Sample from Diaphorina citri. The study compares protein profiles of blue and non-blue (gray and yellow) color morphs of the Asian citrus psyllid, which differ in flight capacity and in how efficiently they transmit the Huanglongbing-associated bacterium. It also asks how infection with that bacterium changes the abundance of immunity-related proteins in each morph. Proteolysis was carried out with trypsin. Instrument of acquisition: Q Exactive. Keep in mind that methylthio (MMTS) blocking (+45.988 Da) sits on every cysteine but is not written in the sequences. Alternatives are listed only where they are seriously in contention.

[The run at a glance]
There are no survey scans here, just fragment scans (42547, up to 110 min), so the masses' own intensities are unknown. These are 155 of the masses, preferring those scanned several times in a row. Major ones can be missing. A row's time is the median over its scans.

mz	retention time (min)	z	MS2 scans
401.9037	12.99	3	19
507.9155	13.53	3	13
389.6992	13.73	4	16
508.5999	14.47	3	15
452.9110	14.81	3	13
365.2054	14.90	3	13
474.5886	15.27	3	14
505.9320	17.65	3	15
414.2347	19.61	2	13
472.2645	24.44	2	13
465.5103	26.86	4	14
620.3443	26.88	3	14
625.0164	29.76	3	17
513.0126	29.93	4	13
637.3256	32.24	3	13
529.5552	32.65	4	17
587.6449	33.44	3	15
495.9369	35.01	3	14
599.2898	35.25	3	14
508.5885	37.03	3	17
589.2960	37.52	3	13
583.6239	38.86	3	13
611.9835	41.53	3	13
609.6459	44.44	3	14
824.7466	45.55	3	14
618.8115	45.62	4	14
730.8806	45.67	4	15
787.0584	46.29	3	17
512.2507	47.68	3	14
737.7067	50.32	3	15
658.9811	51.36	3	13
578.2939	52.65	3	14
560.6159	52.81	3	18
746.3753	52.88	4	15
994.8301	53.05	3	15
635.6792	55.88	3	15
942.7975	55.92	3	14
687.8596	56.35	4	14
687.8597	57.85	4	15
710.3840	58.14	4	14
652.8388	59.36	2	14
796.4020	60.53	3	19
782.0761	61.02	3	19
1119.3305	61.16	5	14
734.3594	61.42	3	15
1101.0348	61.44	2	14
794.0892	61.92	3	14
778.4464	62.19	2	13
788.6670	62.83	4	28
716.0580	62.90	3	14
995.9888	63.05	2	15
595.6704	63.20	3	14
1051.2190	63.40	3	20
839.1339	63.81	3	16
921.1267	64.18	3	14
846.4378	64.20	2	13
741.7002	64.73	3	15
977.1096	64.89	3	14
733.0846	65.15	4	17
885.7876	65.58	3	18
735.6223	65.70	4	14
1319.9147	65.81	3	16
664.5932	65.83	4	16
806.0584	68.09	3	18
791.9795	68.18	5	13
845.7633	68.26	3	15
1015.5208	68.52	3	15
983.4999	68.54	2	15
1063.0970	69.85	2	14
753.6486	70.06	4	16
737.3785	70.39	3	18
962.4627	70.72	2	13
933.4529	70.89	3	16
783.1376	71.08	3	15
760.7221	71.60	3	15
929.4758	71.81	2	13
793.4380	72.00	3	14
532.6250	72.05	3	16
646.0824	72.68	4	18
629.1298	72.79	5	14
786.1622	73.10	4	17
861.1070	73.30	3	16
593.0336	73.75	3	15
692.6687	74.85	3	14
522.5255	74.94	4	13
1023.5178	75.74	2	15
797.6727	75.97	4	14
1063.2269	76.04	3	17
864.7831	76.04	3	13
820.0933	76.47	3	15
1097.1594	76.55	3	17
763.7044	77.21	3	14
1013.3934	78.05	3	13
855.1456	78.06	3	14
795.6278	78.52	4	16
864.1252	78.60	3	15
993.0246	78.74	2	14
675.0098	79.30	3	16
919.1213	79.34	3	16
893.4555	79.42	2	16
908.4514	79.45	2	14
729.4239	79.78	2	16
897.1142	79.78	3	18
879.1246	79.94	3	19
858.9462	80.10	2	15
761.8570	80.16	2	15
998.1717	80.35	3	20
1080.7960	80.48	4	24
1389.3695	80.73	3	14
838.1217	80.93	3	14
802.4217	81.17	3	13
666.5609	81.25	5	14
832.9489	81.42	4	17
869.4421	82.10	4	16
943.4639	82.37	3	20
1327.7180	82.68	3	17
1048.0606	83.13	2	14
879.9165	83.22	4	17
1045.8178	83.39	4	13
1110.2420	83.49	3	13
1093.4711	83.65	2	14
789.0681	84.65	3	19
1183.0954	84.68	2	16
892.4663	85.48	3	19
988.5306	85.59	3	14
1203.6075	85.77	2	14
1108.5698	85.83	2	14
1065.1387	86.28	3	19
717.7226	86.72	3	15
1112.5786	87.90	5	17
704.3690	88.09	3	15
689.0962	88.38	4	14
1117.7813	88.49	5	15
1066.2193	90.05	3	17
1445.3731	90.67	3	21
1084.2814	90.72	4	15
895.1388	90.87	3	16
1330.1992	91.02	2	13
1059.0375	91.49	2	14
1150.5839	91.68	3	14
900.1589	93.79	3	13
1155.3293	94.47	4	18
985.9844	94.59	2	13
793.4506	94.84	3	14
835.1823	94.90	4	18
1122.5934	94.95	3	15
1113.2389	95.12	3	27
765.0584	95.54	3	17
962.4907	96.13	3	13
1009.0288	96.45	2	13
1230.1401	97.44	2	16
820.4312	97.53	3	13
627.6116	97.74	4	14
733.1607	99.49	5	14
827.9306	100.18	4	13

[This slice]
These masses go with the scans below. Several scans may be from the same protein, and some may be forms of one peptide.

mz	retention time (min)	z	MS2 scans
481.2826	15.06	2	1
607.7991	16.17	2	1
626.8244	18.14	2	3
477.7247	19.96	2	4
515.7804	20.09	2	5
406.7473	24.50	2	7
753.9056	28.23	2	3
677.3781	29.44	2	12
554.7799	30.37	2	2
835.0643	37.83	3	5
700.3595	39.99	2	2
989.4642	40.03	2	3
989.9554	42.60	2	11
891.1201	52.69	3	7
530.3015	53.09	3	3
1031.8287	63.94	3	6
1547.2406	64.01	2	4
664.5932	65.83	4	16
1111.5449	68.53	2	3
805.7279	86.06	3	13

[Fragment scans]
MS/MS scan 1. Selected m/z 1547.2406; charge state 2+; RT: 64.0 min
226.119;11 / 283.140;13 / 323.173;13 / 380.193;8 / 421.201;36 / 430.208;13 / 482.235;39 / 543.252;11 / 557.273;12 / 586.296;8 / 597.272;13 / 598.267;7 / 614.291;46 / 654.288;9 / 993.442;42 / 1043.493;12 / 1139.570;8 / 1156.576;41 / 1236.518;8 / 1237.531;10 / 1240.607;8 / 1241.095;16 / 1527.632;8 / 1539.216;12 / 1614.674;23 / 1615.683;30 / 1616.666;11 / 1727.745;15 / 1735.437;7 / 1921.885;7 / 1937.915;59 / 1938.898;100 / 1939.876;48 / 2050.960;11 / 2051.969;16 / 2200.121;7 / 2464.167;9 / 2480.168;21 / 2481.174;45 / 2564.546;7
Fragment matches: 482.24 = y4, 597.27 = y5 +D, 654.29 = y6 +G, 993.44 = y9 +PNQ, 1236.52 = y11 +NE, 1527.63 = y13 +YQ, 1614.67 = y14 +S, 1727.75 = y15 +I, 1937.92 = y17 +PI, 2050.96 = y18 +I, 2480.17 = y22, 1240.61 = y22²⁺, 380.19 = b4, 543.25 = b5 +Y, 614.29 = b6 +A, 1043.49 = b10, 1156.58 = b11 +I, 1139.57 = b11-NH3, 586.30 = a6, 226.12 = internal PQ, 283.14 = internal PGQ, 323.17 = internal PPQ, 430.21 = internal PGQF, 557.27 = internal PPQYA, 1237.53 = y11 isotope, 1615.68 = y14 isotope, 2051.97 = y18 isotope, 2481.17 = y22 isotope
Call: GPPQYAPGQFIPIISYQNEPNQGDGSYR
Assignment confidence: very likely, 90%

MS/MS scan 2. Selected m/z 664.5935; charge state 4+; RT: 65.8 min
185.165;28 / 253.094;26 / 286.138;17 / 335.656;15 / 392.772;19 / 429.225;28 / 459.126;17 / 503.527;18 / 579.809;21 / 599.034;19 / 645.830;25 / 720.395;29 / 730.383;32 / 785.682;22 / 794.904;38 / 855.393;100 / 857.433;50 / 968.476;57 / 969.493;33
Fragment matches: 720.40 = y7, 857.43 = y8 +H, 429.23 = y8²⁺, 579.81 = y11²⁺ +TTV, 730.38 = y14²⁺ +GLM, 794.90 = y15²⁺ +E, 855.39 = b7, 968.48 = b8 +I, 185.17 = a2, 253.09 = internal HD, 286.14 = internal VEG
Call: VIHDNFEIVEGLMTTVHATTATQK
Assignment confidence: very likely, 90%

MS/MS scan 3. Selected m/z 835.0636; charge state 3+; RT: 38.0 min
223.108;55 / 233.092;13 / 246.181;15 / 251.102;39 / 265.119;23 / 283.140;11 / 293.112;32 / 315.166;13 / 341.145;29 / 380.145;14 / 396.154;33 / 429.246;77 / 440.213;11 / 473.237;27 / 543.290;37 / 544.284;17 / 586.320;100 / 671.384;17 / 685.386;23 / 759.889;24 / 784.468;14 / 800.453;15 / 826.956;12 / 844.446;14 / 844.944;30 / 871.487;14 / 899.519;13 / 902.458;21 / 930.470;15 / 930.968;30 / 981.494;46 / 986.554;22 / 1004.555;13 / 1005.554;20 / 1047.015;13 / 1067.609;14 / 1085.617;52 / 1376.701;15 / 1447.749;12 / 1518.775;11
Fragment matches: 429.25 = y4, 543.29 = y5 +N, 671.38 = y6 +K, 784.47 = y7 +L, 1004.56 = y9 +GY, 1376.70 = y12 +N(+0.98)EQ, 1518.78 = y14 +AA, 759.89 = y14²⁺, 844.94 = y16²⁺ +GI, 930.47 = y18²⁺ +GN, 251.10 = b2 +YS, 315.17 = y3-NH3, 233.09 = b2-H2O, 396.15 = b3-H2O, 223.11 = a2, 265.12 = internal YE-CO, 283.14 = internal PGQ, 293.11 = internal YE, 380.15 = internal SYE, 930.97 = y18²⁺ isotope
Call: YSYETGNGIAAN(+0.98)EQGYLKNPGQK
Assignment confidence: likely, 75%
Competing matches: YSYETGN(+0.98)GIAANEQGYLKNPGQK (long shot, 10%); something else (long shot, 15%)

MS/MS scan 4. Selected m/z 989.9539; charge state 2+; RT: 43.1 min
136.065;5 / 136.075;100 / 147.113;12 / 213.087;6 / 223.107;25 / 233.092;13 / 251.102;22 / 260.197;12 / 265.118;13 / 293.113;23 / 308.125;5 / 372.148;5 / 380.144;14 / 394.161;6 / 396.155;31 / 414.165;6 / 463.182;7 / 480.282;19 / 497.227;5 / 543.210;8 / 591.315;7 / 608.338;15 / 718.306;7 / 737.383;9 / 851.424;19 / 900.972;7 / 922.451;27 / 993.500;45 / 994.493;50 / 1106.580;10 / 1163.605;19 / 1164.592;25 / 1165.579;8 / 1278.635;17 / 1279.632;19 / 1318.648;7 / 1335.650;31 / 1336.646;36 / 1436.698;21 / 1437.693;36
Fragment matches: 147.11 = y1 +K, 260.20 = y2 +L, 480.28 = y4 +GY, 608.34 = y5 +Q, 737.38 = y6 +E, 851.42 = y7 +N, 993.50 = y9 +AA, 1106.58 = y10 +I, 1163.61 = y11 +G, 1278.64 = y12 +N(+0.98), 1335.65 = y13 +G, 1436.70 = y14 +T, 251.10 = b2 +YS, 414.17 = b3 +Y, 543.21 = b4 +E, 591.32 = y5-NH3, 233.09 = b2-H2O, 396.16 = b3-H2O, 223.11 = a2, 265.12 = internal YE-CO, 293.11 = internal YE, 372.15 = internal NEQ, 380.14 = internal SYE, 394.16 = internal YET, 136.08 = immonium Y, 1279.63 = y12 isotope, 1336.65 = y13 isotope, 1437.69 = y14 isotope
Call: YSYETGN(+0.98)GIAANEQGYLK
Assignment confidence: very likely, 95%

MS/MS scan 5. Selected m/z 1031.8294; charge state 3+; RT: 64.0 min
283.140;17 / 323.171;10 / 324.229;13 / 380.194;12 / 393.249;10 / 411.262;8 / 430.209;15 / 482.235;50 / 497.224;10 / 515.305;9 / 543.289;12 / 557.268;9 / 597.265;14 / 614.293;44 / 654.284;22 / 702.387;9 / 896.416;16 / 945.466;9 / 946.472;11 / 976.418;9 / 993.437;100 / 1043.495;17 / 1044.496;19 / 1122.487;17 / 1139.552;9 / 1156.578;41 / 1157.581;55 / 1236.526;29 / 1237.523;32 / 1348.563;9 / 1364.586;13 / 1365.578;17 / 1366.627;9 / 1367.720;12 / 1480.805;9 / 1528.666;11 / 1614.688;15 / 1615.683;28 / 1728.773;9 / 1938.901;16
Same neutral mass as scan 1, at another charge and at about the same time. Recurring here: that scan's b10, b11, y4, y5, y6, y9, y11 and y14.
Fragment matches: 482.24 = y4, 597.27 = y5 +D, 654.28 = y6 +G, 993.44 = y9 +PNQ, 497.22 = y9²⁺, 1122.49 = y10 +E, 1236.53 = y11 +N, 1364.59 = y12 +Q, 1614.69 = y14 +SY, 380.19 = b4, 614.29 = b6 +YA, 896.42 = b9 +PGQ, 1043.50 = b10 +F, 1156.58 = b11 +I, 976.42 = y9-NH3, 1139.55 = b11-NH3, 283.14 = internal PGQ, 323.17 = internal PPQ, 324.23 = internal IPI, 411.26 = internal PIIS, 430.21 = internal PGQF, 702.39 = internal PIISYQ, 1044.50 = b10 isotope, 1157.58 = b11 isotope, 1237.52 = y11 isotope, 1615.68 = y14 isotope
Call: GPPQYAPGQFIPIISYQNEPNQGDGSYR
Assignment confidence: very likely, 90%

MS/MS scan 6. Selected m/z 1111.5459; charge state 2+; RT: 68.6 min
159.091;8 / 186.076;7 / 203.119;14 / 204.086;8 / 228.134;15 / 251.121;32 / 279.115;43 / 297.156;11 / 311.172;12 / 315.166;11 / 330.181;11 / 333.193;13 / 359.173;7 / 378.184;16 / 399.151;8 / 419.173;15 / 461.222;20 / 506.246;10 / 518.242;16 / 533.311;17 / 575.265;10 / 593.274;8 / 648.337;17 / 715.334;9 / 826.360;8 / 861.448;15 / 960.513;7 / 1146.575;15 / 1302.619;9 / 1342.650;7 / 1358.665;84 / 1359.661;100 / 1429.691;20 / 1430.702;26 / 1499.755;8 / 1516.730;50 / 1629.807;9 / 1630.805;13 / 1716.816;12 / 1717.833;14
Fragment matches: 333.19 = y2 +WK, 533.31 = y4 +SL, 648.34 = y5 +D, 861.45 = y7 +NV, 960.51 = y8 +V, 1146.58 = y10 +GE, 1358.67 = y12 +PD, 1429.69 = y13 +A, 1516.73 = y14 +S, 1629.81 = y15 +I, 1716.82 = y16 +S, 279.12 = b2 +FM, 378.18 = b3 +V, 506.25 = b4 +Q, 593.27 = b5 +S, 575.27 = b5-H2O, 251.12 = a2, 228.13 = internal VQ, 297.16 = internal VQS-H2O, 315.17 = internal VQS, 359.17 = internal MVQ, 399.15 = internal PDGE, 159.09 = immonium W, 1359.66 = y12 isotope, 1430.70 = y13 isotope, 1630.81 = y15 isotope, 1717.83 = y16 isotope
Call: FMVQSISAPDGEVNVDSLWK
Assignment confidence: near certain, 99%

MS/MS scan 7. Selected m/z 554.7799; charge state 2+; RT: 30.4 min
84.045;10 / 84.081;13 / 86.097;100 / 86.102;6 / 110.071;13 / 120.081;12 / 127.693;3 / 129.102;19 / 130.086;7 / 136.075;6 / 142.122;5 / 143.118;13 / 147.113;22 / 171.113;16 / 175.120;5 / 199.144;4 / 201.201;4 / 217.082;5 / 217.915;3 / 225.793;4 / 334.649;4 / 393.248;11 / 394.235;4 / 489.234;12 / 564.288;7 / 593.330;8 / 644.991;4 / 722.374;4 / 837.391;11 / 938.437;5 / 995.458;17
Fragment matches: 147.11 = y1 +K, 393.25 = y3 +FV, 593.33 = y5 +AE, 722.37 = y6 +E, 837.39 = y7 +D, 938.44 = y8 +T, 995.46 = y9 +G, 171.11 = b2 +LG, 129.10 = y1-H2O, 130.09 = y1-NH3, 489.23 = y9-H2O²⁺, 143.12 = a2, 217.08 = internal TD, 84.05 = immonium E-H2O, 84.08 = immonium K-NH3, 86.10 = immonium L/I, 120.08 = immonium F
Call: LGTDEAEFVK
Assignment confidence: near certain, 99%

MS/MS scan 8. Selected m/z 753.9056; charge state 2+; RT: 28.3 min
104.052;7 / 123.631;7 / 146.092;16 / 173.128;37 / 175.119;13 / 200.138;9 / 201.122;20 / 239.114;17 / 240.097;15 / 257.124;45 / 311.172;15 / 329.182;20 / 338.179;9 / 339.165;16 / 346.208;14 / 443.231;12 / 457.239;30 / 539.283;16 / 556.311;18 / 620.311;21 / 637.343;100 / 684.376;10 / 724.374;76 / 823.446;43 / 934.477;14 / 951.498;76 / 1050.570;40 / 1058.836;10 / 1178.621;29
Fragment matches: 175.12 = y1 +R, 443.23 = y4 +GPN, 637.34 = y6 +PP, 724.37 = y7 +S, 823.45 = y8 +V, 951.50 = y9 +Q, 1050.57 = y10 +V, 1178.62 = y11 +Q, 201.12 = b2 +SL, 329.18 = b3 +Q, 457.24 = b4 +Q, 556.31 = b5 +V, 684.38 = b6 +Q, 620.31 = y6-NH3, 934.48 = y9-NH3, 311.17 = b3-H2O, 539.28 = b5-NH3, 173.13 = a2, 257.12 = internal QQ, 339.17 = internal SPPG
Call: SLQQVQVSPPGPNR
Assignment confidence: near certain, 99%

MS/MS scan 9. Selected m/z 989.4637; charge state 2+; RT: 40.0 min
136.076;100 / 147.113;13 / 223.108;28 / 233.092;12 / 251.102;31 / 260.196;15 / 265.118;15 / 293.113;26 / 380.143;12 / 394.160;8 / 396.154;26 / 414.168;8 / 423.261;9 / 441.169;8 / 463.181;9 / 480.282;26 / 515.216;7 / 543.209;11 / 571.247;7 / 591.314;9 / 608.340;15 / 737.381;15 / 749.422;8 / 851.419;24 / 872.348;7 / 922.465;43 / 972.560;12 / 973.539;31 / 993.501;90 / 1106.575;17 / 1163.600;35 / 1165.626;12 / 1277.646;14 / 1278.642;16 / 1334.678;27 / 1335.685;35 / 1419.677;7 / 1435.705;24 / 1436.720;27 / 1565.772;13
Compared with scan 4, the neutral mass is about 0.98 Da lighter. The peaks in common include that scan's y2, y4, y5, y6, y7, y9, y10 and y11. Moved by the same mass: that scan's y12 to 1277.65, y13 to 1334.68, y14 to 1435.71.
Fragment matches: 147.11 = y1 +K, 260.20 = y2 +L, 423.26 = y3 +Y, 480.28 = y4 +G, 608.34 = y5 +Q, 737.38 = y6 +E, 851.42 = y7 +N, 922.47 = y8 +A, 993.50 = y9 +A, 1106.58 = y10 +I, 1163.60 = y11 +G, 1277.65 = y12 +N, 1334.68 = y13 +G, 1435.71 = y14 +T, 251.10 = b2 +YS, 414.17 = b3 +Y, 543.21 = b4 +E, 872.35 = b8, 591.31 = y5-NH3, 233.09 = b2-H2O, 396.15 = b3-H2O, 223.11 = a2, 515.22 = a4, 265.12 = internal YE-CO, 293.11 = internal YE, 380.14 = internal SYE, 394.16 = internal YET, 136.08 = immonium Y, 1278.64 = y12 isotope, 1335.69 = y13 isotope, 1436.72 = y14 isotope
Call: YSYETGNGIAANEQGYLK
Assignment confidence: near certain, 99%

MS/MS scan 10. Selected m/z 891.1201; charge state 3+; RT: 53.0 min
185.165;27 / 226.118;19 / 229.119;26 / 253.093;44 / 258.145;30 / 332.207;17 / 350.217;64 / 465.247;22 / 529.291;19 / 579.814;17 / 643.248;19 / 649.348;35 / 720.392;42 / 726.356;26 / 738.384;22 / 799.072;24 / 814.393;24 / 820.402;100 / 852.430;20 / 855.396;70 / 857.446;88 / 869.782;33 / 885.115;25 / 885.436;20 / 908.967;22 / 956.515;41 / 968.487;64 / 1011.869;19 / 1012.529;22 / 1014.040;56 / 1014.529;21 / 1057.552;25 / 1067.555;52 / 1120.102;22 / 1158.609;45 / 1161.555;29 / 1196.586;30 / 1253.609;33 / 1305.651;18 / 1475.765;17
Compared with scan 2, this peptide measures about 15.99 Da heavier. Recurring here: scan 2's b7, b8, y7, y8 and y11²⁺. Shifted by that mass, divided by the ion's charge: scan 2's y14²⁺ to 738.38.
Fragment matches: 649.35 = y6, 720.39 = y7 +A, 857.45 = y8 +H, 956.52 = y9 +V, 1057.55 = y10 +T, 529.29 = y10²⁺, 1158.61 = y11 +T, 579.81 = y11²⁺, 1305.65 = y12 +M(+15.99), 1475.77 = y14 +GL, 738.38 = y14²⁺, 852.43 = y16²⁺ +VE, 908.97 = y17²⁺ +I, 1161.56 = y21²⁺, 820.40 = y22³⁺ +H, 350.22 = b3 +VIH, 465.25 = b4 +D, 726.36 = b6 +NF, 855.40 = b7 +E, 968.49 = b8 +I, 1067.56 = b9 +V, 1196.59 = b10 +E, 1253.61 = b11 +G, 258.15 = y2-NH3, 332.21 = b3-H2O, 185.17 = a2, 869.78 = precursor-CH4SO³⁺, 885.12 = precursor-H2O³⁺, 885.44 = precursor-NH3³⁺, 229.12 = internal VE, 253.09 = internal HD
Call: VIHDNFEIVEGLM(+15.99)TTVHATTATQK
Assignment confidence: near certain, 99%

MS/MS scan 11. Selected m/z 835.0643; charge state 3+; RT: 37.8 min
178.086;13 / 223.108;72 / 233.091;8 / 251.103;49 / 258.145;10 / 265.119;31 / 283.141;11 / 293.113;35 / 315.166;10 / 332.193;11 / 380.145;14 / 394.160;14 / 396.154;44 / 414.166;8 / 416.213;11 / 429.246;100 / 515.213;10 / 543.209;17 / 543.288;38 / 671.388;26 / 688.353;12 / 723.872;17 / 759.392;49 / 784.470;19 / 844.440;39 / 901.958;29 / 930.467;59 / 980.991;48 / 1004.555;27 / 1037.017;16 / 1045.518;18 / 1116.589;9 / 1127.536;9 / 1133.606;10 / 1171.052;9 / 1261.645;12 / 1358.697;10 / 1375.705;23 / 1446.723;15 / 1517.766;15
Against scan 4, this peptide measures about 524.28 Da heavier. Shared peaks include that scan's b2, b3 and b4. Moved by the same mass: that scan's y1 to 671.39 (y6 here), y2 to 784.47 (y7 here), y4 to 1004.56 (y9 here), y6 to 1261.65 (y11 here), y7 to 1375.71 (y12 here).
Fragment matches: 332.19 = y3 +GQK, 429.25 = y4 +P, 543.29 = y5 +N, 671.39 = y6 +K, 784.47 = y7 +L, 1004.56 = y9 +GY, 1261.65 = y11 +EQ, 1375.71 = y12 +N, 688.35 = y12²⁺, 1446.72 = y13 +A, 723.87 = y13²⁺, 1517.77 = y14 +A, 759.39 = y14²⁺, 844.44 = y16²⁺ +GI, 901.96 = y17²⁺ +N(+0.98), 930.47 = y18²⁺ +G, 980.99 = y19²⁺ +T, 1045.52 = y20²⁺ +E, 251.10 = b2 +YS, 414.17 = b3 +Y, 543.21 = b4 +E, 258.15 = y2-NH3, 315.17 = y3-NH3, 233.09 = b2-H2O, 396.15 = b3-H2O, 223.11 = a2, 515.21 = a4, 265.12 = internal YE-CO, 283.14 = internal PGQ, 293.11 = internal YE, 380.15 = internal SYE, 394.16 = internal YET
Call: YSYETGN(+0.98)GIAANEQGYLKNPGQK
Assignment confidence: near certain, 99%

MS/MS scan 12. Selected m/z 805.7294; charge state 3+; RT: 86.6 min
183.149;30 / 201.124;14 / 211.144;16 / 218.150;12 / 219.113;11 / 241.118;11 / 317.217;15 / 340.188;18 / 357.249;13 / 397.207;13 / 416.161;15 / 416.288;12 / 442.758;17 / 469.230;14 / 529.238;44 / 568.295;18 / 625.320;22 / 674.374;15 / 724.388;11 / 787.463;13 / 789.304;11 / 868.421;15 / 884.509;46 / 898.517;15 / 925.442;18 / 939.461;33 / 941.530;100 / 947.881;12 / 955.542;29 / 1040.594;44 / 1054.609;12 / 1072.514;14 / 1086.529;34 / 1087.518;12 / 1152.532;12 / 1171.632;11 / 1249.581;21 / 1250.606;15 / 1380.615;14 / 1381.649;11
Fragment matches: no assignments
Call: no confident match

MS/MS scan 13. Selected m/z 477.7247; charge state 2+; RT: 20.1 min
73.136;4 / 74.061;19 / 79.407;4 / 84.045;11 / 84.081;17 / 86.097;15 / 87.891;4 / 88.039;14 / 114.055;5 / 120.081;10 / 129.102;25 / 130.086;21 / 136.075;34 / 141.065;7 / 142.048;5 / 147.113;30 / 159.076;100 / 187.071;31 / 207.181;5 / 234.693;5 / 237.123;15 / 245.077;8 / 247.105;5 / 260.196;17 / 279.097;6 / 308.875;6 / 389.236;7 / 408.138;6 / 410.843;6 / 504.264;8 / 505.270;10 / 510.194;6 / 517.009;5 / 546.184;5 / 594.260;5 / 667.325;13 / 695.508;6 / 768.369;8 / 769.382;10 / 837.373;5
Fragment matches: 147.11 = y1 +K, 260.20 = y2 +I, 389.24 = y3 +E, 504.26 = y4 +D, 667.33 = y5 +Y, 768.37 = y6 +T, 187.07 = b2 +DA, 129.10 = y1-H2O, 130.09 = y1-NH3, 88.04 = a1, 159.08 = a2, 245.08 = internal DE, 279.10 = internal YD, 408.14 = internal YDE, 74.06 = immonium T, 84.05 = immonium E-H2O, 84.08 = immonium K-NH3, 86.10 = immonium L/I, 136.08 = immonium Y
Call: DATYDEIK
Assignment confidence: near certain, 99%

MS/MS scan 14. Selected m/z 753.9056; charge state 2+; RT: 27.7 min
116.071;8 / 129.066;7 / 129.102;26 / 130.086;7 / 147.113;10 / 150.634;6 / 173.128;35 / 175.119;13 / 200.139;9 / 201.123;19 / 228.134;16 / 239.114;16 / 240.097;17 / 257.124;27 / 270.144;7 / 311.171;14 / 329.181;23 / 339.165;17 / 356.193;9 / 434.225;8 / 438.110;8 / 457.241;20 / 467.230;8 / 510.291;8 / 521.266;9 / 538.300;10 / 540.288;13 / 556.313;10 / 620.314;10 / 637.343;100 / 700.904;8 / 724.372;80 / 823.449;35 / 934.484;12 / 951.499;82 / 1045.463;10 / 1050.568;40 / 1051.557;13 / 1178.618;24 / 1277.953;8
The same precursor as scan 8. Shared peaks include that scan's b5, y1, y6, y7, y8, y9, y10 and y11.
Fragment matches: 175.12 = y1 +R, 540.29 = y5, 637.34 = y6 +P, 724.37 = y7 +S, 823.45 = y8 +V, 951.50 = y9 +Q, 1050.57 = y10 +V, 1178.62 = y11 +Q, 201.12 = b2 +SL, 329.18 = b3 +Q, 457.24 = b4 +Q, 556.31 = b5 +V, 620.31 = y6-NH3, 311.17 = b3-H2O, 538.30 = b5-H2O, 173.13 = a2, 200.14 = internal QV-CO, 228.13 = internal QV, 257.12 = internal QQ, 339.17 = internal SPPG, 356.19 = internal QQV
Call: SLQQVQVSPPGPNR
Assignment confidence: near certain, 99%

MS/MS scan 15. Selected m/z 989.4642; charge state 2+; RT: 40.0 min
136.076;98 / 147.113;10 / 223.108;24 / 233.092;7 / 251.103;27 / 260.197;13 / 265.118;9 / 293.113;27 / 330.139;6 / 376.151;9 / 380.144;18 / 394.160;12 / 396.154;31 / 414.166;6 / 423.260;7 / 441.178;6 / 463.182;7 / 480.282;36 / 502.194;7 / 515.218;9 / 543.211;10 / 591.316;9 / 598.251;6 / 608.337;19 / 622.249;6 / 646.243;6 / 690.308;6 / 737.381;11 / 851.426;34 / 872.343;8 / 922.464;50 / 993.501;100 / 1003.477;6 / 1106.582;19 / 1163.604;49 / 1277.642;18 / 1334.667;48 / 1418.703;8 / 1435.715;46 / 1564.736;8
Same precursor as scan 9 and at about the same time. The peaks in common include that scan's y7, y8, y9, y10, y11, y12, y13 and y14.
Fragment matches: 147.11 = y1 +K, 260.20 = y2 +L, 423.26 = y3 +Y, 480.28 = y4 +G, 608.34 = y5 +Q, 737.38 = y6 +E, 851.43 = y7 +N, 922.46 = y8 +A, 993.50 = y9 +A, 1106.58 = y10 +I, 1163.60 = y11 +G, 1277.64 = y12 +N, 1334.67 = y13 +G, 1435.72 = y14 +T, 251.10 = b2 +YS, 414.17 = b3 +Y, 543.21 = b4 +E, 872.34 = b8, 591.32 = y5-NH3, 1418.70 = y14-NH3, 233.09 = b2-H2O, 396.15 = b3-H2O, 223.11 = a2, 265.12 = internal YE-CO, 293.11 = internal YE, 330.14 = internal TGNG, 376.15 = internal YET-H2O, 380.14 = internal SYE, 394.16 = internal YET, 136.08 = immonium Y
Call: YSYETGNGIAANEQGYLK
Assignment confidence: near certain, 99%

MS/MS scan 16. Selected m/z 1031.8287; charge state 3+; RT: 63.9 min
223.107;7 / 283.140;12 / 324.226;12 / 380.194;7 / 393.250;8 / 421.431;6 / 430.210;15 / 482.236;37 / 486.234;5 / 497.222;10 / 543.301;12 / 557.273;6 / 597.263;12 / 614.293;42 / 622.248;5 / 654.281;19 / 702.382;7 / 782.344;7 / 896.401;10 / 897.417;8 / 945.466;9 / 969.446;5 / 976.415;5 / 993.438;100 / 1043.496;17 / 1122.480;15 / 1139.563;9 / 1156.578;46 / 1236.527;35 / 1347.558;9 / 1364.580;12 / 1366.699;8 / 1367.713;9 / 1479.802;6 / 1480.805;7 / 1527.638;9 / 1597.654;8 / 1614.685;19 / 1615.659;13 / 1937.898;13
The same precursor as scan 5 and at about the same time. Shared peaks include that scan's y5, y6, y9, y9²⁺, y10, y11, y12 and y14.
Fragment matches: 482.24 = y4, 597.26 = y5 +D, 654.28 = y6 +G, 782.34 = y7 +Q, 993.44 = y9 +PN, 497.22 = y9²⁺, 1122.48 = y10 +E, 1236.53 = y11 +N, 1364.58 = y12 +Q, 1527.64 = y13 +Y, 1614.69 = y14 +S, 1937.90 = y17 +PII, 969.45 = y17²⁺, 380.19 = b4, 614.29 = b6 +YA, 1043.50 = b10, 1156.58 = b11 +I, 1366.70 = b13 +PI, 1479.80 = b14 +I, 976.42 = y9-NH3, 1347.56 = y12-NH3, 1597.65 = y14-NH3, 1139.56 = b11-NH3, 283.14 = internal PGQ, 324.23 = internal IPI, 430.21 = internal PGQF, 486.23 = internal PPQY, 557.27 = internal PPQYA, 702.38 = internal PIISYQ, 1367.71 = b13 isotope, 1480.81 = b14 isotope
Call: GPPQYAPGQFIPIISYQNEPNQGDGSYR
Assignment confidence: near certain, 99%

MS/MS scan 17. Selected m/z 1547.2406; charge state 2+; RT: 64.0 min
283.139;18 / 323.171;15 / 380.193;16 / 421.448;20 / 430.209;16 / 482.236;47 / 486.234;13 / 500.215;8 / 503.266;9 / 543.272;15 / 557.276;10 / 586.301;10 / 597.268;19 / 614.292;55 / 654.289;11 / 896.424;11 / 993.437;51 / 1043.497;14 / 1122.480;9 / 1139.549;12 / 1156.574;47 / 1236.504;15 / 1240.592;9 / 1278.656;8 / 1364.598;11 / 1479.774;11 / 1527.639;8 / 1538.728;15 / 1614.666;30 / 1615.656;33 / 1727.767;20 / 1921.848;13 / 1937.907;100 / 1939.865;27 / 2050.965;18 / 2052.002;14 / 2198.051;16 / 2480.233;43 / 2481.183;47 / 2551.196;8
Same precursor as scan 1 and at about the same time. Recurring here: that scan's y9, y11, y13, y14, y15, y17, y18 and y22²⁺.
Fragment matches: 482.24 = y4, 597.27 = y5 +D, 654.29 = y6 +G, 993.44 = y9 +PNQ, 1122.48 = y10 +E, 1236.50 = y11 +N, 1364.60 = y12 +Q, 1527.64 = y13 +Y, 1614.67 = y14 +S, 1727.77 = y15 +I, 1937.91 = y17 +PI, 2050.97 = y18 +I, 2480.23 = y22, 1240.59 = y22²⁺, 2551.20 = y23 +A, 380.19 = b4, 614.29 = b6 +YA, 896.42 = b9 +PGQ, 1043.50 = b10 +F, 1156.57 = b11 +I, 1479.77 = b14 +PII, 2198.05 = b20, 1139.55 = b11-NH3, 586.30 = a6, 1538.73 = precursor-NH3²⁺, 283.14 = internal PGQ, 323.17 = internal PPQ, 430.21 = internal PGQF, 486.23 = internal PPQY, 1615.66 = y14 isotope
Call: GPPQYAPGQFIPIISYQNEPNQGDGSYR
Assignment confidence: near certain, 99%

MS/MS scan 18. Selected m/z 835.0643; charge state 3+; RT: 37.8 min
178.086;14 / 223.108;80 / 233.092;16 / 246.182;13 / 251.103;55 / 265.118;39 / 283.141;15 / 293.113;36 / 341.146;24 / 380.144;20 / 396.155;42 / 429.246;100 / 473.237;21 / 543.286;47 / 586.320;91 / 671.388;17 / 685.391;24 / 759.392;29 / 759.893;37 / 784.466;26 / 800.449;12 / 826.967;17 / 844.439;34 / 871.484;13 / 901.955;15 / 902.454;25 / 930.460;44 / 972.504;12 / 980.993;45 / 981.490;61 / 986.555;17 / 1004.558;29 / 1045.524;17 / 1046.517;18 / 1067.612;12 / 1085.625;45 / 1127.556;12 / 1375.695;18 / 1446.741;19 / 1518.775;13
The same precursor as scan 11 and at about the same time. Shared peaks include that scan's y12, y13, y14²⁺, y16²⁺, y17²⁺, y18²⁺, y19²⁺ and y20²⁺.
Fragment matches: 429.25 = y4, 543.29 = y5 +N, 671.39 = y6 +K, 784.47 = y7 +L, 1004.56 = y9 +GY, 1375.70 = y12 +NEQ, 1446.74 = y13 +A, 759.39 = y14²⁺ +A, 844.44 = y16²⁺ +GI, 901.96 = y17²⁺ +N(+0.98), 930.46 = y18²⁺ +G, 980.99 = y19²⁺ +T, 1045.52 = y20²⁺ +E, 251.10 = b2 +YS, 233.09 = b2-H2O, 396.16 = b3-H2O, 223.11 = a2, 265.12 = internal YE-CO, 283.14 = internal PGQ, 293.11 = internal YE, 380.14 = internal SYE, 759.89 = y14²⁺ isotope, 902.45 = y17²⁺ isotope, 981.49 = y19²⁺ isotope
Call: YSYETGN(+0.98)GIAANEQGYLKNPGQK
Assignment confidence: near certain, 98%

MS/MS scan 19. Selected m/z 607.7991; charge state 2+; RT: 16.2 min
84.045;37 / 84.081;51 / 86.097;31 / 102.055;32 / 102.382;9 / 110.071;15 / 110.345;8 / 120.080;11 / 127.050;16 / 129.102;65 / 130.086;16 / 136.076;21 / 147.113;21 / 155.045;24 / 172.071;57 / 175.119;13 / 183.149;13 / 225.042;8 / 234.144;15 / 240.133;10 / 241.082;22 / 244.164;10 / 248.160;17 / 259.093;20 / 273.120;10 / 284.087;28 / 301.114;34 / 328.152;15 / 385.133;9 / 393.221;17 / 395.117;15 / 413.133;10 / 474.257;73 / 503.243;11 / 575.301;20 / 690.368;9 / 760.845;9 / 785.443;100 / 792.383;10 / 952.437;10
Fragment matches: 147.11 = y1 +K, 248.16 = y2 +T, 474.26 = y4 +PE, 575.30 = y5 +T, 785.44 = y7 +PI, 393.22 = y7²⁺, 172.07 = b2 +GN, 301.11 = b3 +E, 129.10 = y1-H2O, 130.09 = y1-NH3, 155.05 = b2-NH3, 284.09 = b3-NH3, 413.13 = b4-NH3, 273.12 = a3, 241.08 = internal EE-H2O, 259.09 = internal EE, 328.15 = internal TPE, 84.05 = immonium E-H2O, 84.08 = immonium K-NH3, 86.10 = immonium L/I, 102.06 = immonium E
Call: GNEEPITPETK
Assignment confidence: near certain, 99%

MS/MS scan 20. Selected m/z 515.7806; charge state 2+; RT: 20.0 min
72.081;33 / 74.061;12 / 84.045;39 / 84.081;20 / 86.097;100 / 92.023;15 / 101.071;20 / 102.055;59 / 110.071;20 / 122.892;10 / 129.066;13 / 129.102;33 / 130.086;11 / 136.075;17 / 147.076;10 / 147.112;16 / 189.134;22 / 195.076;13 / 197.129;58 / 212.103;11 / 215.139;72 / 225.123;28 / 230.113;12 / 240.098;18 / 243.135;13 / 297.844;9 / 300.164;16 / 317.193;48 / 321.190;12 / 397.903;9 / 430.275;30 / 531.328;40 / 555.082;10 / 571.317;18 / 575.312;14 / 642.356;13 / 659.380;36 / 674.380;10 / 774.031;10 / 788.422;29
Fragment matches: no assignments
Call: unassigned

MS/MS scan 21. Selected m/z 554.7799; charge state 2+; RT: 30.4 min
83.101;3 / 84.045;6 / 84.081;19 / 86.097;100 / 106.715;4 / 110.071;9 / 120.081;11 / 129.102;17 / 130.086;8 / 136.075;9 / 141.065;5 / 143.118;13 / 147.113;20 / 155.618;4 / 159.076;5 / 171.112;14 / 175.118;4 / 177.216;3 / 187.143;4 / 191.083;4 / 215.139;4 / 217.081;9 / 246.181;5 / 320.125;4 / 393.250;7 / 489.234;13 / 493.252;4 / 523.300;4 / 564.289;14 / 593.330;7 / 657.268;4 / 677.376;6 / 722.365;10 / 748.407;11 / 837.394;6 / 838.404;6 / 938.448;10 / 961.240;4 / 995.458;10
The same precursor as scan 7 and at about the same time. Recurring here: scan 7's b2, y1, y3, y5, y6, y7, y8 and y9.
Fragment matches: 147.11 = y1 +K, 246.18 = y2 +V, 393.25 = y3 +F, 593.33 = y5 +AE, 722.37 = y6 +E, 837.39 = y7 +D, 938.45 = y8 +T, 995.46 = y9 +G, 171.11 = b2 +LG, 129.10 = y1-H2O, 130.09 = y1-NH3, 489.23 = y9-H2O²⁺, 143.12 = a2, 141.07 = internal GT-H2O, 159.08 = internal GT, 217.08 = internal TD, 84.05 = immonium E-H2O, 84.08 = immonium K-NH3, 86.10 = immonium L/I, 120.08 = immonium F, 838.40 = y7 isotope
Call: LGTDEAEFVK
Assignment confidence: near certain, 99%

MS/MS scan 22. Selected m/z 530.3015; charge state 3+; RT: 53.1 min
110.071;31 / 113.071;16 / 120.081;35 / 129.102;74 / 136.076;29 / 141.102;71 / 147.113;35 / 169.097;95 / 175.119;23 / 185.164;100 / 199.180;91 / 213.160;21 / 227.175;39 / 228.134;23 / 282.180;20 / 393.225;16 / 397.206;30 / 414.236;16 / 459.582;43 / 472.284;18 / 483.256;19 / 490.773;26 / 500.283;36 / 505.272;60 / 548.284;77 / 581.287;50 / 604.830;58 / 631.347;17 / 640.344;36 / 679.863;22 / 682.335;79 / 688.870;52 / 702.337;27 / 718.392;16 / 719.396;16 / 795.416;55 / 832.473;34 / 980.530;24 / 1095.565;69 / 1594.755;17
Fragment matches: 175.12 = y1 +R, 393.23 = y3 +AF, 581.29 = y5 +GM, 682.34 = y6 +T, 795.42 = y7 +L, 980.53 = y9 +GK, 490.77 = y9²⁺, 1095.57 = y10 +N(+0.98), 548.28 = y10²⁺, 604.83 = y11²⁺ +L, 640.34 = y12²⁺ +A, 688.87 = y13²⁺ +P, 459.58 = y13³⁺, 213.16 = b2 +VI, 631.35 = y12-H2O²⁺, 679.86 = y13-H2O²⁺, 185.16 = a2, 141.10 = internal PA-CO, 169.10 = internal PA, 282.18 = internal IPA, 397.21 = internal PALN(+0.98), 414.24 = internal LN(+0.98)GK, 120.08 = immonium F
Call: VIPALN(+0.98)GKLTGMAFR
Assignment confidence: near certain, 99%

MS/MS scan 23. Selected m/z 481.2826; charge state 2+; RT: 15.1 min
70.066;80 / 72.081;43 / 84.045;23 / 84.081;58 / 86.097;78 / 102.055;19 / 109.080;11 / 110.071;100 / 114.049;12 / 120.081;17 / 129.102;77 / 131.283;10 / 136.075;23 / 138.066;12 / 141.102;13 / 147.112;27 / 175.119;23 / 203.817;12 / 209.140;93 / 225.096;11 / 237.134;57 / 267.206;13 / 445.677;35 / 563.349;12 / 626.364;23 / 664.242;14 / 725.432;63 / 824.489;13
Fragment matches: 175.12 = y1 +R, 626.36 = y6, 725.43 = y7 +V, 824.49 = y8 +V, 237.13 = b2 +HV, 209.14 = a2, 70.07 = immonium P, 72.08 = immonium V, 86.10 = immonium L/I, 110.07 = immonium H
Call: HVVSGPPLR
Assignment confidence: near certain, 99%

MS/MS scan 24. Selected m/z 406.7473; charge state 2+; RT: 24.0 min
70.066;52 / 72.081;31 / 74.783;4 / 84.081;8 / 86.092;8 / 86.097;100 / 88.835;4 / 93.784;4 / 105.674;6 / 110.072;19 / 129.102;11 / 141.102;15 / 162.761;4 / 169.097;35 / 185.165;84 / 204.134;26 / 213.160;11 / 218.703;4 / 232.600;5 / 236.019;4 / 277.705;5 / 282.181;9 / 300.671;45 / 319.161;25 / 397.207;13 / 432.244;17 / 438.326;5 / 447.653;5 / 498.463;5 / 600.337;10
Compared with scan 22, this peptide measures about 776.40 Da lighter. Recurring here: scan 22's b2. Shifted by that mass, divided by the ion's charge: that scan's y9 to 204.13 (y2 here), y10 to 319.16 (y3 here), y13²⁺ to 300.67 (y6²⁺ here).
Fragment matches: 204.13 = y2 +GK, 319.16 = y3 +N(+0.98), 432.24 = y4 +L, 600.34 = y6 +PA, 300.67 = y6²⁺, 213.16 = b2 +VI, 129.10 = y1-H2O, 185.17 = a2, 141.10 = internal PA-CO, 169.10 = internal PA, 282.18 = internal IPA, 397.21 = internal PALN(+0.98), 70.07 = immonium P, 72.08 = immonium V, 84.08 = immonium K-NH3, 86.10 = immonium L/I
Call: VIPALN(+0.98)GK
Assignment confidence: very likely, 95%

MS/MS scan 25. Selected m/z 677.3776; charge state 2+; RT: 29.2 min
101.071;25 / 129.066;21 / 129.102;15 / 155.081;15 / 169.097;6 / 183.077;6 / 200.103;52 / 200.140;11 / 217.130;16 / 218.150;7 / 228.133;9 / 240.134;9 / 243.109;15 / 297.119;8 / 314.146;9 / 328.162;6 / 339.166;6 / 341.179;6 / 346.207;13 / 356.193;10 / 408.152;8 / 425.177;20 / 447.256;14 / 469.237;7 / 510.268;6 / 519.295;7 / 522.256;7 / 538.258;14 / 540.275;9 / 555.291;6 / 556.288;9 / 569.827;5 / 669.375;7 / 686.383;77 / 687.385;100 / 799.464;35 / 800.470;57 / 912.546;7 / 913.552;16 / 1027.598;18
Fragment matches: 218.15 = y2 +AK, 346.21 = y4 +GA, 447.26 = y5 +T, 686.38 = y8 +PAA, 799.46 = y9 +I, 912.55 = y10 +I, 129.07 = b2 +GA, 200.10 = b3 +A, 328.16 = b4 +Q, 555.29 = b6 +NI, 129.10 = y1-H2O, 200.14 = y2-H2O, 425.18 = b5-NH3, 538.26 = b6-NH3, 101.07 = a2, 169.10 = internal PA, 228.13 = internal NI, 240.13 = internal PAA, 243.11 = internal QN, 314.15 = internal AQN, 341.18 = internal PAAT, 356.19 = internal QNI, 469.24 = internal PAATGA
Call: GAAQNIIPAATGAAK
Assignment confidence: near certain, 99%

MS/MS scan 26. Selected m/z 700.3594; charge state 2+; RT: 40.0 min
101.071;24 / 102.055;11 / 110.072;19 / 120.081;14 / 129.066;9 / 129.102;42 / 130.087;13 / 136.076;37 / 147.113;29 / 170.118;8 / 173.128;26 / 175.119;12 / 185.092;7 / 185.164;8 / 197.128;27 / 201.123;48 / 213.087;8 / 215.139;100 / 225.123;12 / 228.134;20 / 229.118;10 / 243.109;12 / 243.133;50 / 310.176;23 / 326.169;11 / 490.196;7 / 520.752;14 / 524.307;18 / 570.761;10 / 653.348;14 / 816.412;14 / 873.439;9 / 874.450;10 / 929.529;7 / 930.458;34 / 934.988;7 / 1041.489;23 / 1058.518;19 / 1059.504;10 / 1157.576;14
Fragment matches: 147.11 = y1 +K, 310.18 = y2 +Y, 524.31 = y4 +TL, 653.35 = y5 +E, 816.41 = y6 +Y, 930.46 = y7 +N, 1058.52 = y8 +Q, 1157.58 = y9 +V, 243.13 = b2 +EI, 129.10 = y1-H2O, 130.09 = y1-NH3, 1041.49 = y8-NH3, 520.75 = y8-H2O²⁺, 225.12 = b2-H2O, 102.06 = a1, 215.14 = a2, 228.13 = internal VQ, 243.11 = internal QN, 101.07 = immonium Q, 136.08 = immonium Y
Call: EIVQNYETLYK
Assignment confidence: near certain, 99%

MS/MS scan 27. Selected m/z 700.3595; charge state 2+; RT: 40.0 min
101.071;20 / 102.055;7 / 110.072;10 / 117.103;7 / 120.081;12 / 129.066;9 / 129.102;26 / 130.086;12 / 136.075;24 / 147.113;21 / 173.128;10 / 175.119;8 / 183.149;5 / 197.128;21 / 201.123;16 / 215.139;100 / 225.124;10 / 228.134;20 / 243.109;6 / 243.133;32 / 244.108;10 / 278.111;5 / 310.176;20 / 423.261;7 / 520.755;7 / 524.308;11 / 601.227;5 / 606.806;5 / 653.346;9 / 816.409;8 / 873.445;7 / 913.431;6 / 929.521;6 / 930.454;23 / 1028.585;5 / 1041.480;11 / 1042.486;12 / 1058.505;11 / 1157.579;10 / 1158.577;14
The same precursor as scan 26 and at about the same time. Recurring here: scan 26's y1, y2, y4, y5, y6, y7, y8 and y9.
Fragment matches: 147.11 = y1 +K, 310.18 = y2 +Y, 423.26 = y3 +L, 524.31 = y4 +T, 653.35 = y5 +E, 816.41 = y6 +Y, 930.45 = y7 +N, 1058.51 = y8 +Q, 1157.58 = y9 +V, 243.13 = b2 +EI, 129.10 = y1-H2O, 130.09 = y1-NH3, 913.43 = y7-NH3, 1041.48 = y8-NH3, 520.76 = y8-H2O²⁺, 225.12 = b2-H2O, 102.06 = a1, 215.14 = a2, 228.13 = internal VQ, 243.11 = internal QN, 278.11 = internal NY, 101.07 = immonium Q, 136.08 = immonium Y, 1042.49 = y8-NH3 isotope, 1158.58 = y9 isotope
Call: EIVQNYETLYK
Assignment confidence: near certain, 99%

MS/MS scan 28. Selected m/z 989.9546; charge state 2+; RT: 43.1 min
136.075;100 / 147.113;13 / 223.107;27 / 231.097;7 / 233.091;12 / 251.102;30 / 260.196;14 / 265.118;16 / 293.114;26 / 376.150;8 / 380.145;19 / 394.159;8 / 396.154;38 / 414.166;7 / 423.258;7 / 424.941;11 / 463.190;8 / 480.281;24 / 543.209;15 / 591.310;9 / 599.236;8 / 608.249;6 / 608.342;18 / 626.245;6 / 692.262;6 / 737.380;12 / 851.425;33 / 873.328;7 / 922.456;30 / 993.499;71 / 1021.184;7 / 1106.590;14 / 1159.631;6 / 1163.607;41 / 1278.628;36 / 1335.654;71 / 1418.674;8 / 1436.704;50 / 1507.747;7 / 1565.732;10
Same precursor as scan 4 and at about the same time. Recurring here: that scan's y6, y7, y9, y10, y11, y12, y13 and y14.
Fragment matches: 147.11 = y1 +K, 260.20 = y2 +L, 423.26 = y3 +Y, 480.28 = y4 +G, 608.34 = y5 +Q, 737.38 = y6 +E, 851.43 = y7 +N, 922.46 = y8 +A, 993.50 = y9 +A, 1106.59 = y10 +I, 1163.61 = y11 +G, 1278.63 = y12 +N(+0.98), 1335.65 = y13 +G, 1436.70 = y14 +T, 1565.73 = y15 +E, 251.10 = b2 +YS, 414.17 = b3 +Y, 543.21 = b4 +E, 873.33 = b8, 591.31 = y5-NH3, 1418.67 = y14-H2O, 233.09 = b2-H2O, 396.15 = b3-H2O, 626.25 = b5-H2O, 223.11 = a2, 231.10 = internal ET, 265.12 = internal YE-CO, 293.11 = internal YE, 376.15 = internal YET-H2O, 380.15 = internal SYE, 394.16 = internal YET, 136.08 = immonium Y
Call: YSYETGN(+0.98)GIAANEQGYLK
Assignment confidence: near certain, 99%

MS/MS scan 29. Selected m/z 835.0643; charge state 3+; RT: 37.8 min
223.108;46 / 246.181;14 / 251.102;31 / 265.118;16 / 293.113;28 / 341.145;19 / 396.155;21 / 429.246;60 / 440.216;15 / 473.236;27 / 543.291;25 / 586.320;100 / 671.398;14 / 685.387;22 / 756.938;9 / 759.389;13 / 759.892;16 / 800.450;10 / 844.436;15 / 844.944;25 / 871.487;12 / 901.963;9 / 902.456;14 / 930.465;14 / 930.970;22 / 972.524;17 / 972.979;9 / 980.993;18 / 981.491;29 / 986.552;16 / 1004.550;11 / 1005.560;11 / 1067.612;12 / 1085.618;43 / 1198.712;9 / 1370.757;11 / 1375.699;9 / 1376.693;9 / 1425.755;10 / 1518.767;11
Same precursor as scan 11 and at about the same time. A modification may sit on another residue here, which would move the fragments between the two sites. Shared peaks include that scan's b2, y4, y5, y6, y9, y17²⁺, y18²⁺ and y19²⁺.
Fragment matches: 429.25 = y4, 543.29 = y5 +N, 671.40 = y6 +K, 1004.55 = y9 +GYL, 1376.69 = y12 +N(+0.98)EQ, 1518.77 = y14 +AA, 759.89 = y14²⁺, 844.94 = y16²⁺ +GI, 901.96 = y17²⁺ +N, 930.47 = y18²⁺ +G, 980.99 = y19²⁺ +T, 251.10 = b2 +YS, 396.16 = b3-H2O, 223.11 = a2, 930.97 = y18²⁺ isotope, 981.49 = y19²⁺ isotope, 1005.56 = y9 isotope
Call: YSYETGNGIAAN(+0.98)EQGYLKNPGQK
Assignment confidence: toss-up, 60%
Competing matches: YSYETGN(+0.98)GIAANEQGYLKNPGQK (long shot, 25%); something else (long shot, 15%)

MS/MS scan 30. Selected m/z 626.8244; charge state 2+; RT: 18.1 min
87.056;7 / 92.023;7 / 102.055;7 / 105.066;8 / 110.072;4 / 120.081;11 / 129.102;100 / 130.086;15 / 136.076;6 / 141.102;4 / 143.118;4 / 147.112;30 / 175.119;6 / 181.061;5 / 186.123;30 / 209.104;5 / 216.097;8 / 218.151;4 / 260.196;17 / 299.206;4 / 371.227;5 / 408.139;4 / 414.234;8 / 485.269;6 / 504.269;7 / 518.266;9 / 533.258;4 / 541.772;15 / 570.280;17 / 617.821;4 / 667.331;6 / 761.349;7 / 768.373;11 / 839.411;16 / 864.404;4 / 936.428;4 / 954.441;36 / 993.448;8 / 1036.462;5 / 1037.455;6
Against scan 13, this peptide measures about 298.20 Da heavier. The peaks in common include that scan's y1, y2, y4, y5 and y6. Moved by the same mass: scan 13's b2 to 485.27 (b5 here).
Fragment matches: 147.11 = y1 +K, 260.20 = y2 +I, 504.27 = y4 +DE, 667.33 = y5 +Y, 768.37 = y6 +T, 839.41 = y7 +A, 954.44 = y8 +D, 541.77 = y9²⁺ +K, 570.28 = y10²⁺ +G, 299.21 = b3 +LGK, 414.23 = b4 +D, 485.27 = b5 +A, 864.40 = b8 +TYD, 993.45 = b9 +E, 129.10 = y1-H2O, 130.09 = y1-NH3, 371.23 = y3-H2O, 936.43 = y8-H2O, 533.26 = y9-NH3²⁺, 143.12 = a2, 617.82 = precursor-H2O²⁺, 186.12 = internal GK, 408.14 = internal YDE, 102.06 = immonium E, 136.08 = immonium Y
Call: LGKDATYDEIK
Assignment confidence: near certain, 99%

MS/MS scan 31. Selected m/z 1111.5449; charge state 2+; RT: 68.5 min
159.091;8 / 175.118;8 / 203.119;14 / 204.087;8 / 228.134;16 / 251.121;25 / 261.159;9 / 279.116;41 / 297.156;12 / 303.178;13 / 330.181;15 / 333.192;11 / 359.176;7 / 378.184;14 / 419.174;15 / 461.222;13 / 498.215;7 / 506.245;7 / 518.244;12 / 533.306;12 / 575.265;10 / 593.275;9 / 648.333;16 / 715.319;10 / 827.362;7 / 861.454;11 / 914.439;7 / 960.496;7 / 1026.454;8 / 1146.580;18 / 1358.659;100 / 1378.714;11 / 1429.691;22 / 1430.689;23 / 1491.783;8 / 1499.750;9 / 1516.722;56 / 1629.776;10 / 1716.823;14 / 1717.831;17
The same precursor as scan 6 and at about the same time. Shared peaks include that scan's y4, y5, y7, y10, y12, y13, y14 and y16.
Fragment matches: 333.19 = y2 +WK, 533.31 = y4 +SL, 648.33 = y5 +D, 861.45 = y7 +NV, 1146.58 = y10 +GEV, 1358.66 = y12 +PD, 1429.69 = y13 +A, 1516.72 = y14 +S, 1716.82 = y16 +SI, 279.12 = b2 +FM, 378.18 = b3 +V, 506.25 = b4 +Q, 593.28 = b5 +S, 914.44 = y17-NH3²⁺, 575.27 = b5-H2O, 251.12 = a2, 228.13 = internal VQ, 359.18 = internal MVQ, 159.09 = immonium W, 1430.69 = y13 isotope, 1717.83 = y16 isotope
Call: FMVQSISAPDGEVNVDSLWK
Assignment confidence: near certain, 99%

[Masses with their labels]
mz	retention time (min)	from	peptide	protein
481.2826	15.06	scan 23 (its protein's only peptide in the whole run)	HVVSGPPLR	Uncharacterized protein LOC108252800 (A0A1S4EFZ6) (rests on one peptide)
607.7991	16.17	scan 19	GNEEPITPETK	Annexin (A0A1S4E9R1)
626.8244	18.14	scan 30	LGKDATYDEIK	Glyceraldehyde-3-phosphate dehydrogenase (A0A1S4EKC4)
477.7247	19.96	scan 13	DATYDEIK	Glyceraldehyde-3-phosphate dehydrogenase (A0A1S4EKC4)
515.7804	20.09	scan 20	unassigned	-
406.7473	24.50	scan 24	VIPALN(+0.98)GK	Glyceraldehyde-3-phosphate dehydrogenase (A0A1S4EKC4)
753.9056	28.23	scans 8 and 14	SLQQVQVSPPGPNR	Endocuticle structural glycoprotein SgAbd-2-like (A0A1S3D0P3)
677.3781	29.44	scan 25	GAAQNIIPAATGAAK	Glyceraldehyde-3-phosphate dehydrogenase (A0A1S4EKC4)
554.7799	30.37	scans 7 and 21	LGTDEAEFVK	Annexin (A0A1S4E9R1)
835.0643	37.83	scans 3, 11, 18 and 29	YSYETGN(+0.98)GIAANEQGYLKNPGQK	Endocuticle structural glycoprotein SgAbd-2-like (A0A1S3D0P3)
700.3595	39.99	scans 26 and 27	EIVQNYETLYK	Annexin (A0A1S4E9R1)
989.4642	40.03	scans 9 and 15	YSYETGNGIAANEQGYLK	Endocuticle structural glycoprotein SgAbd-2-like (A0A1S3D0P3)
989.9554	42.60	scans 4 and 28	YSYETGN(+0.98)GIAANEQGYLK	Endocuticle structural glycoprotein SgAbd-2-like (A0A1S3D0P3)
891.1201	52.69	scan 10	VIHDNFEIVEGLM(+15.99)TTVHATTATQK	Glyceraldehyde-3-phosphate dehydrogenase (A0A1S4EKC4)
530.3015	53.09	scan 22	VIPALN(+0.98)GKLTGMAFR	Glyceraldehyde-3-phosphate dehydrogenase (A0A1S4EKC4)
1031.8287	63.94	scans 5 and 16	GPPQYAPGQFIPIISYQNEPNQGDGSYR	Endocuticle structural glycoprotein SgAbd-2-like (A0A1S3D0P3)
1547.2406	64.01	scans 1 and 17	GPPQYAPGQFIPIISYQNEPNQGDGSYR	Endocuticle structural glycoprotein SgAbd-2-like (A0A1S3D0P3)
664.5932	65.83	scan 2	VIHDNFEIVEGLMTTVHATTATQK	Glyceraldehyde-3-phosphate dehydrogenase (A0A1S4EKC4)
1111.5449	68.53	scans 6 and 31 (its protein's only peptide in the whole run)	FMVQSISAPDGEVNVDSLWK	Vesicle-associated membrane protein-associated protein A isoform X1 (A0A1S3DD27) (rests on one peptide)
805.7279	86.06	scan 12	unassigned	-

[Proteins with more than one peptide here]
- Scans 1, 3, 4, 5, 8, 9, 11, 14, 15, 16, 17, 18, 28 and 29: 4 peptides of Endocuticle structural glycoprotein SgAbd-2-like (LOC103508942, A0A1S3D0P3). These scans cover residues 21-71 and 123-136 of its 140 residues.
- Scans 2, 10, 13, 22, 24, 25 and 30: 6 peptides of Glyceraldehyde-3-phosphate dehydrogenase (LOC103516640, A0A1S4EKC4). These scans cover residues 160-183, 198-212, 217-231 and 246-256 of its 332 residues.
- Scans 7, 19, 21, 26 and 27: 3 peptides of Annexin (LOC103507710, A0A1S4E9R1). These scans cover residues 97-107, 160-169 and 291-301 of its 301 residues.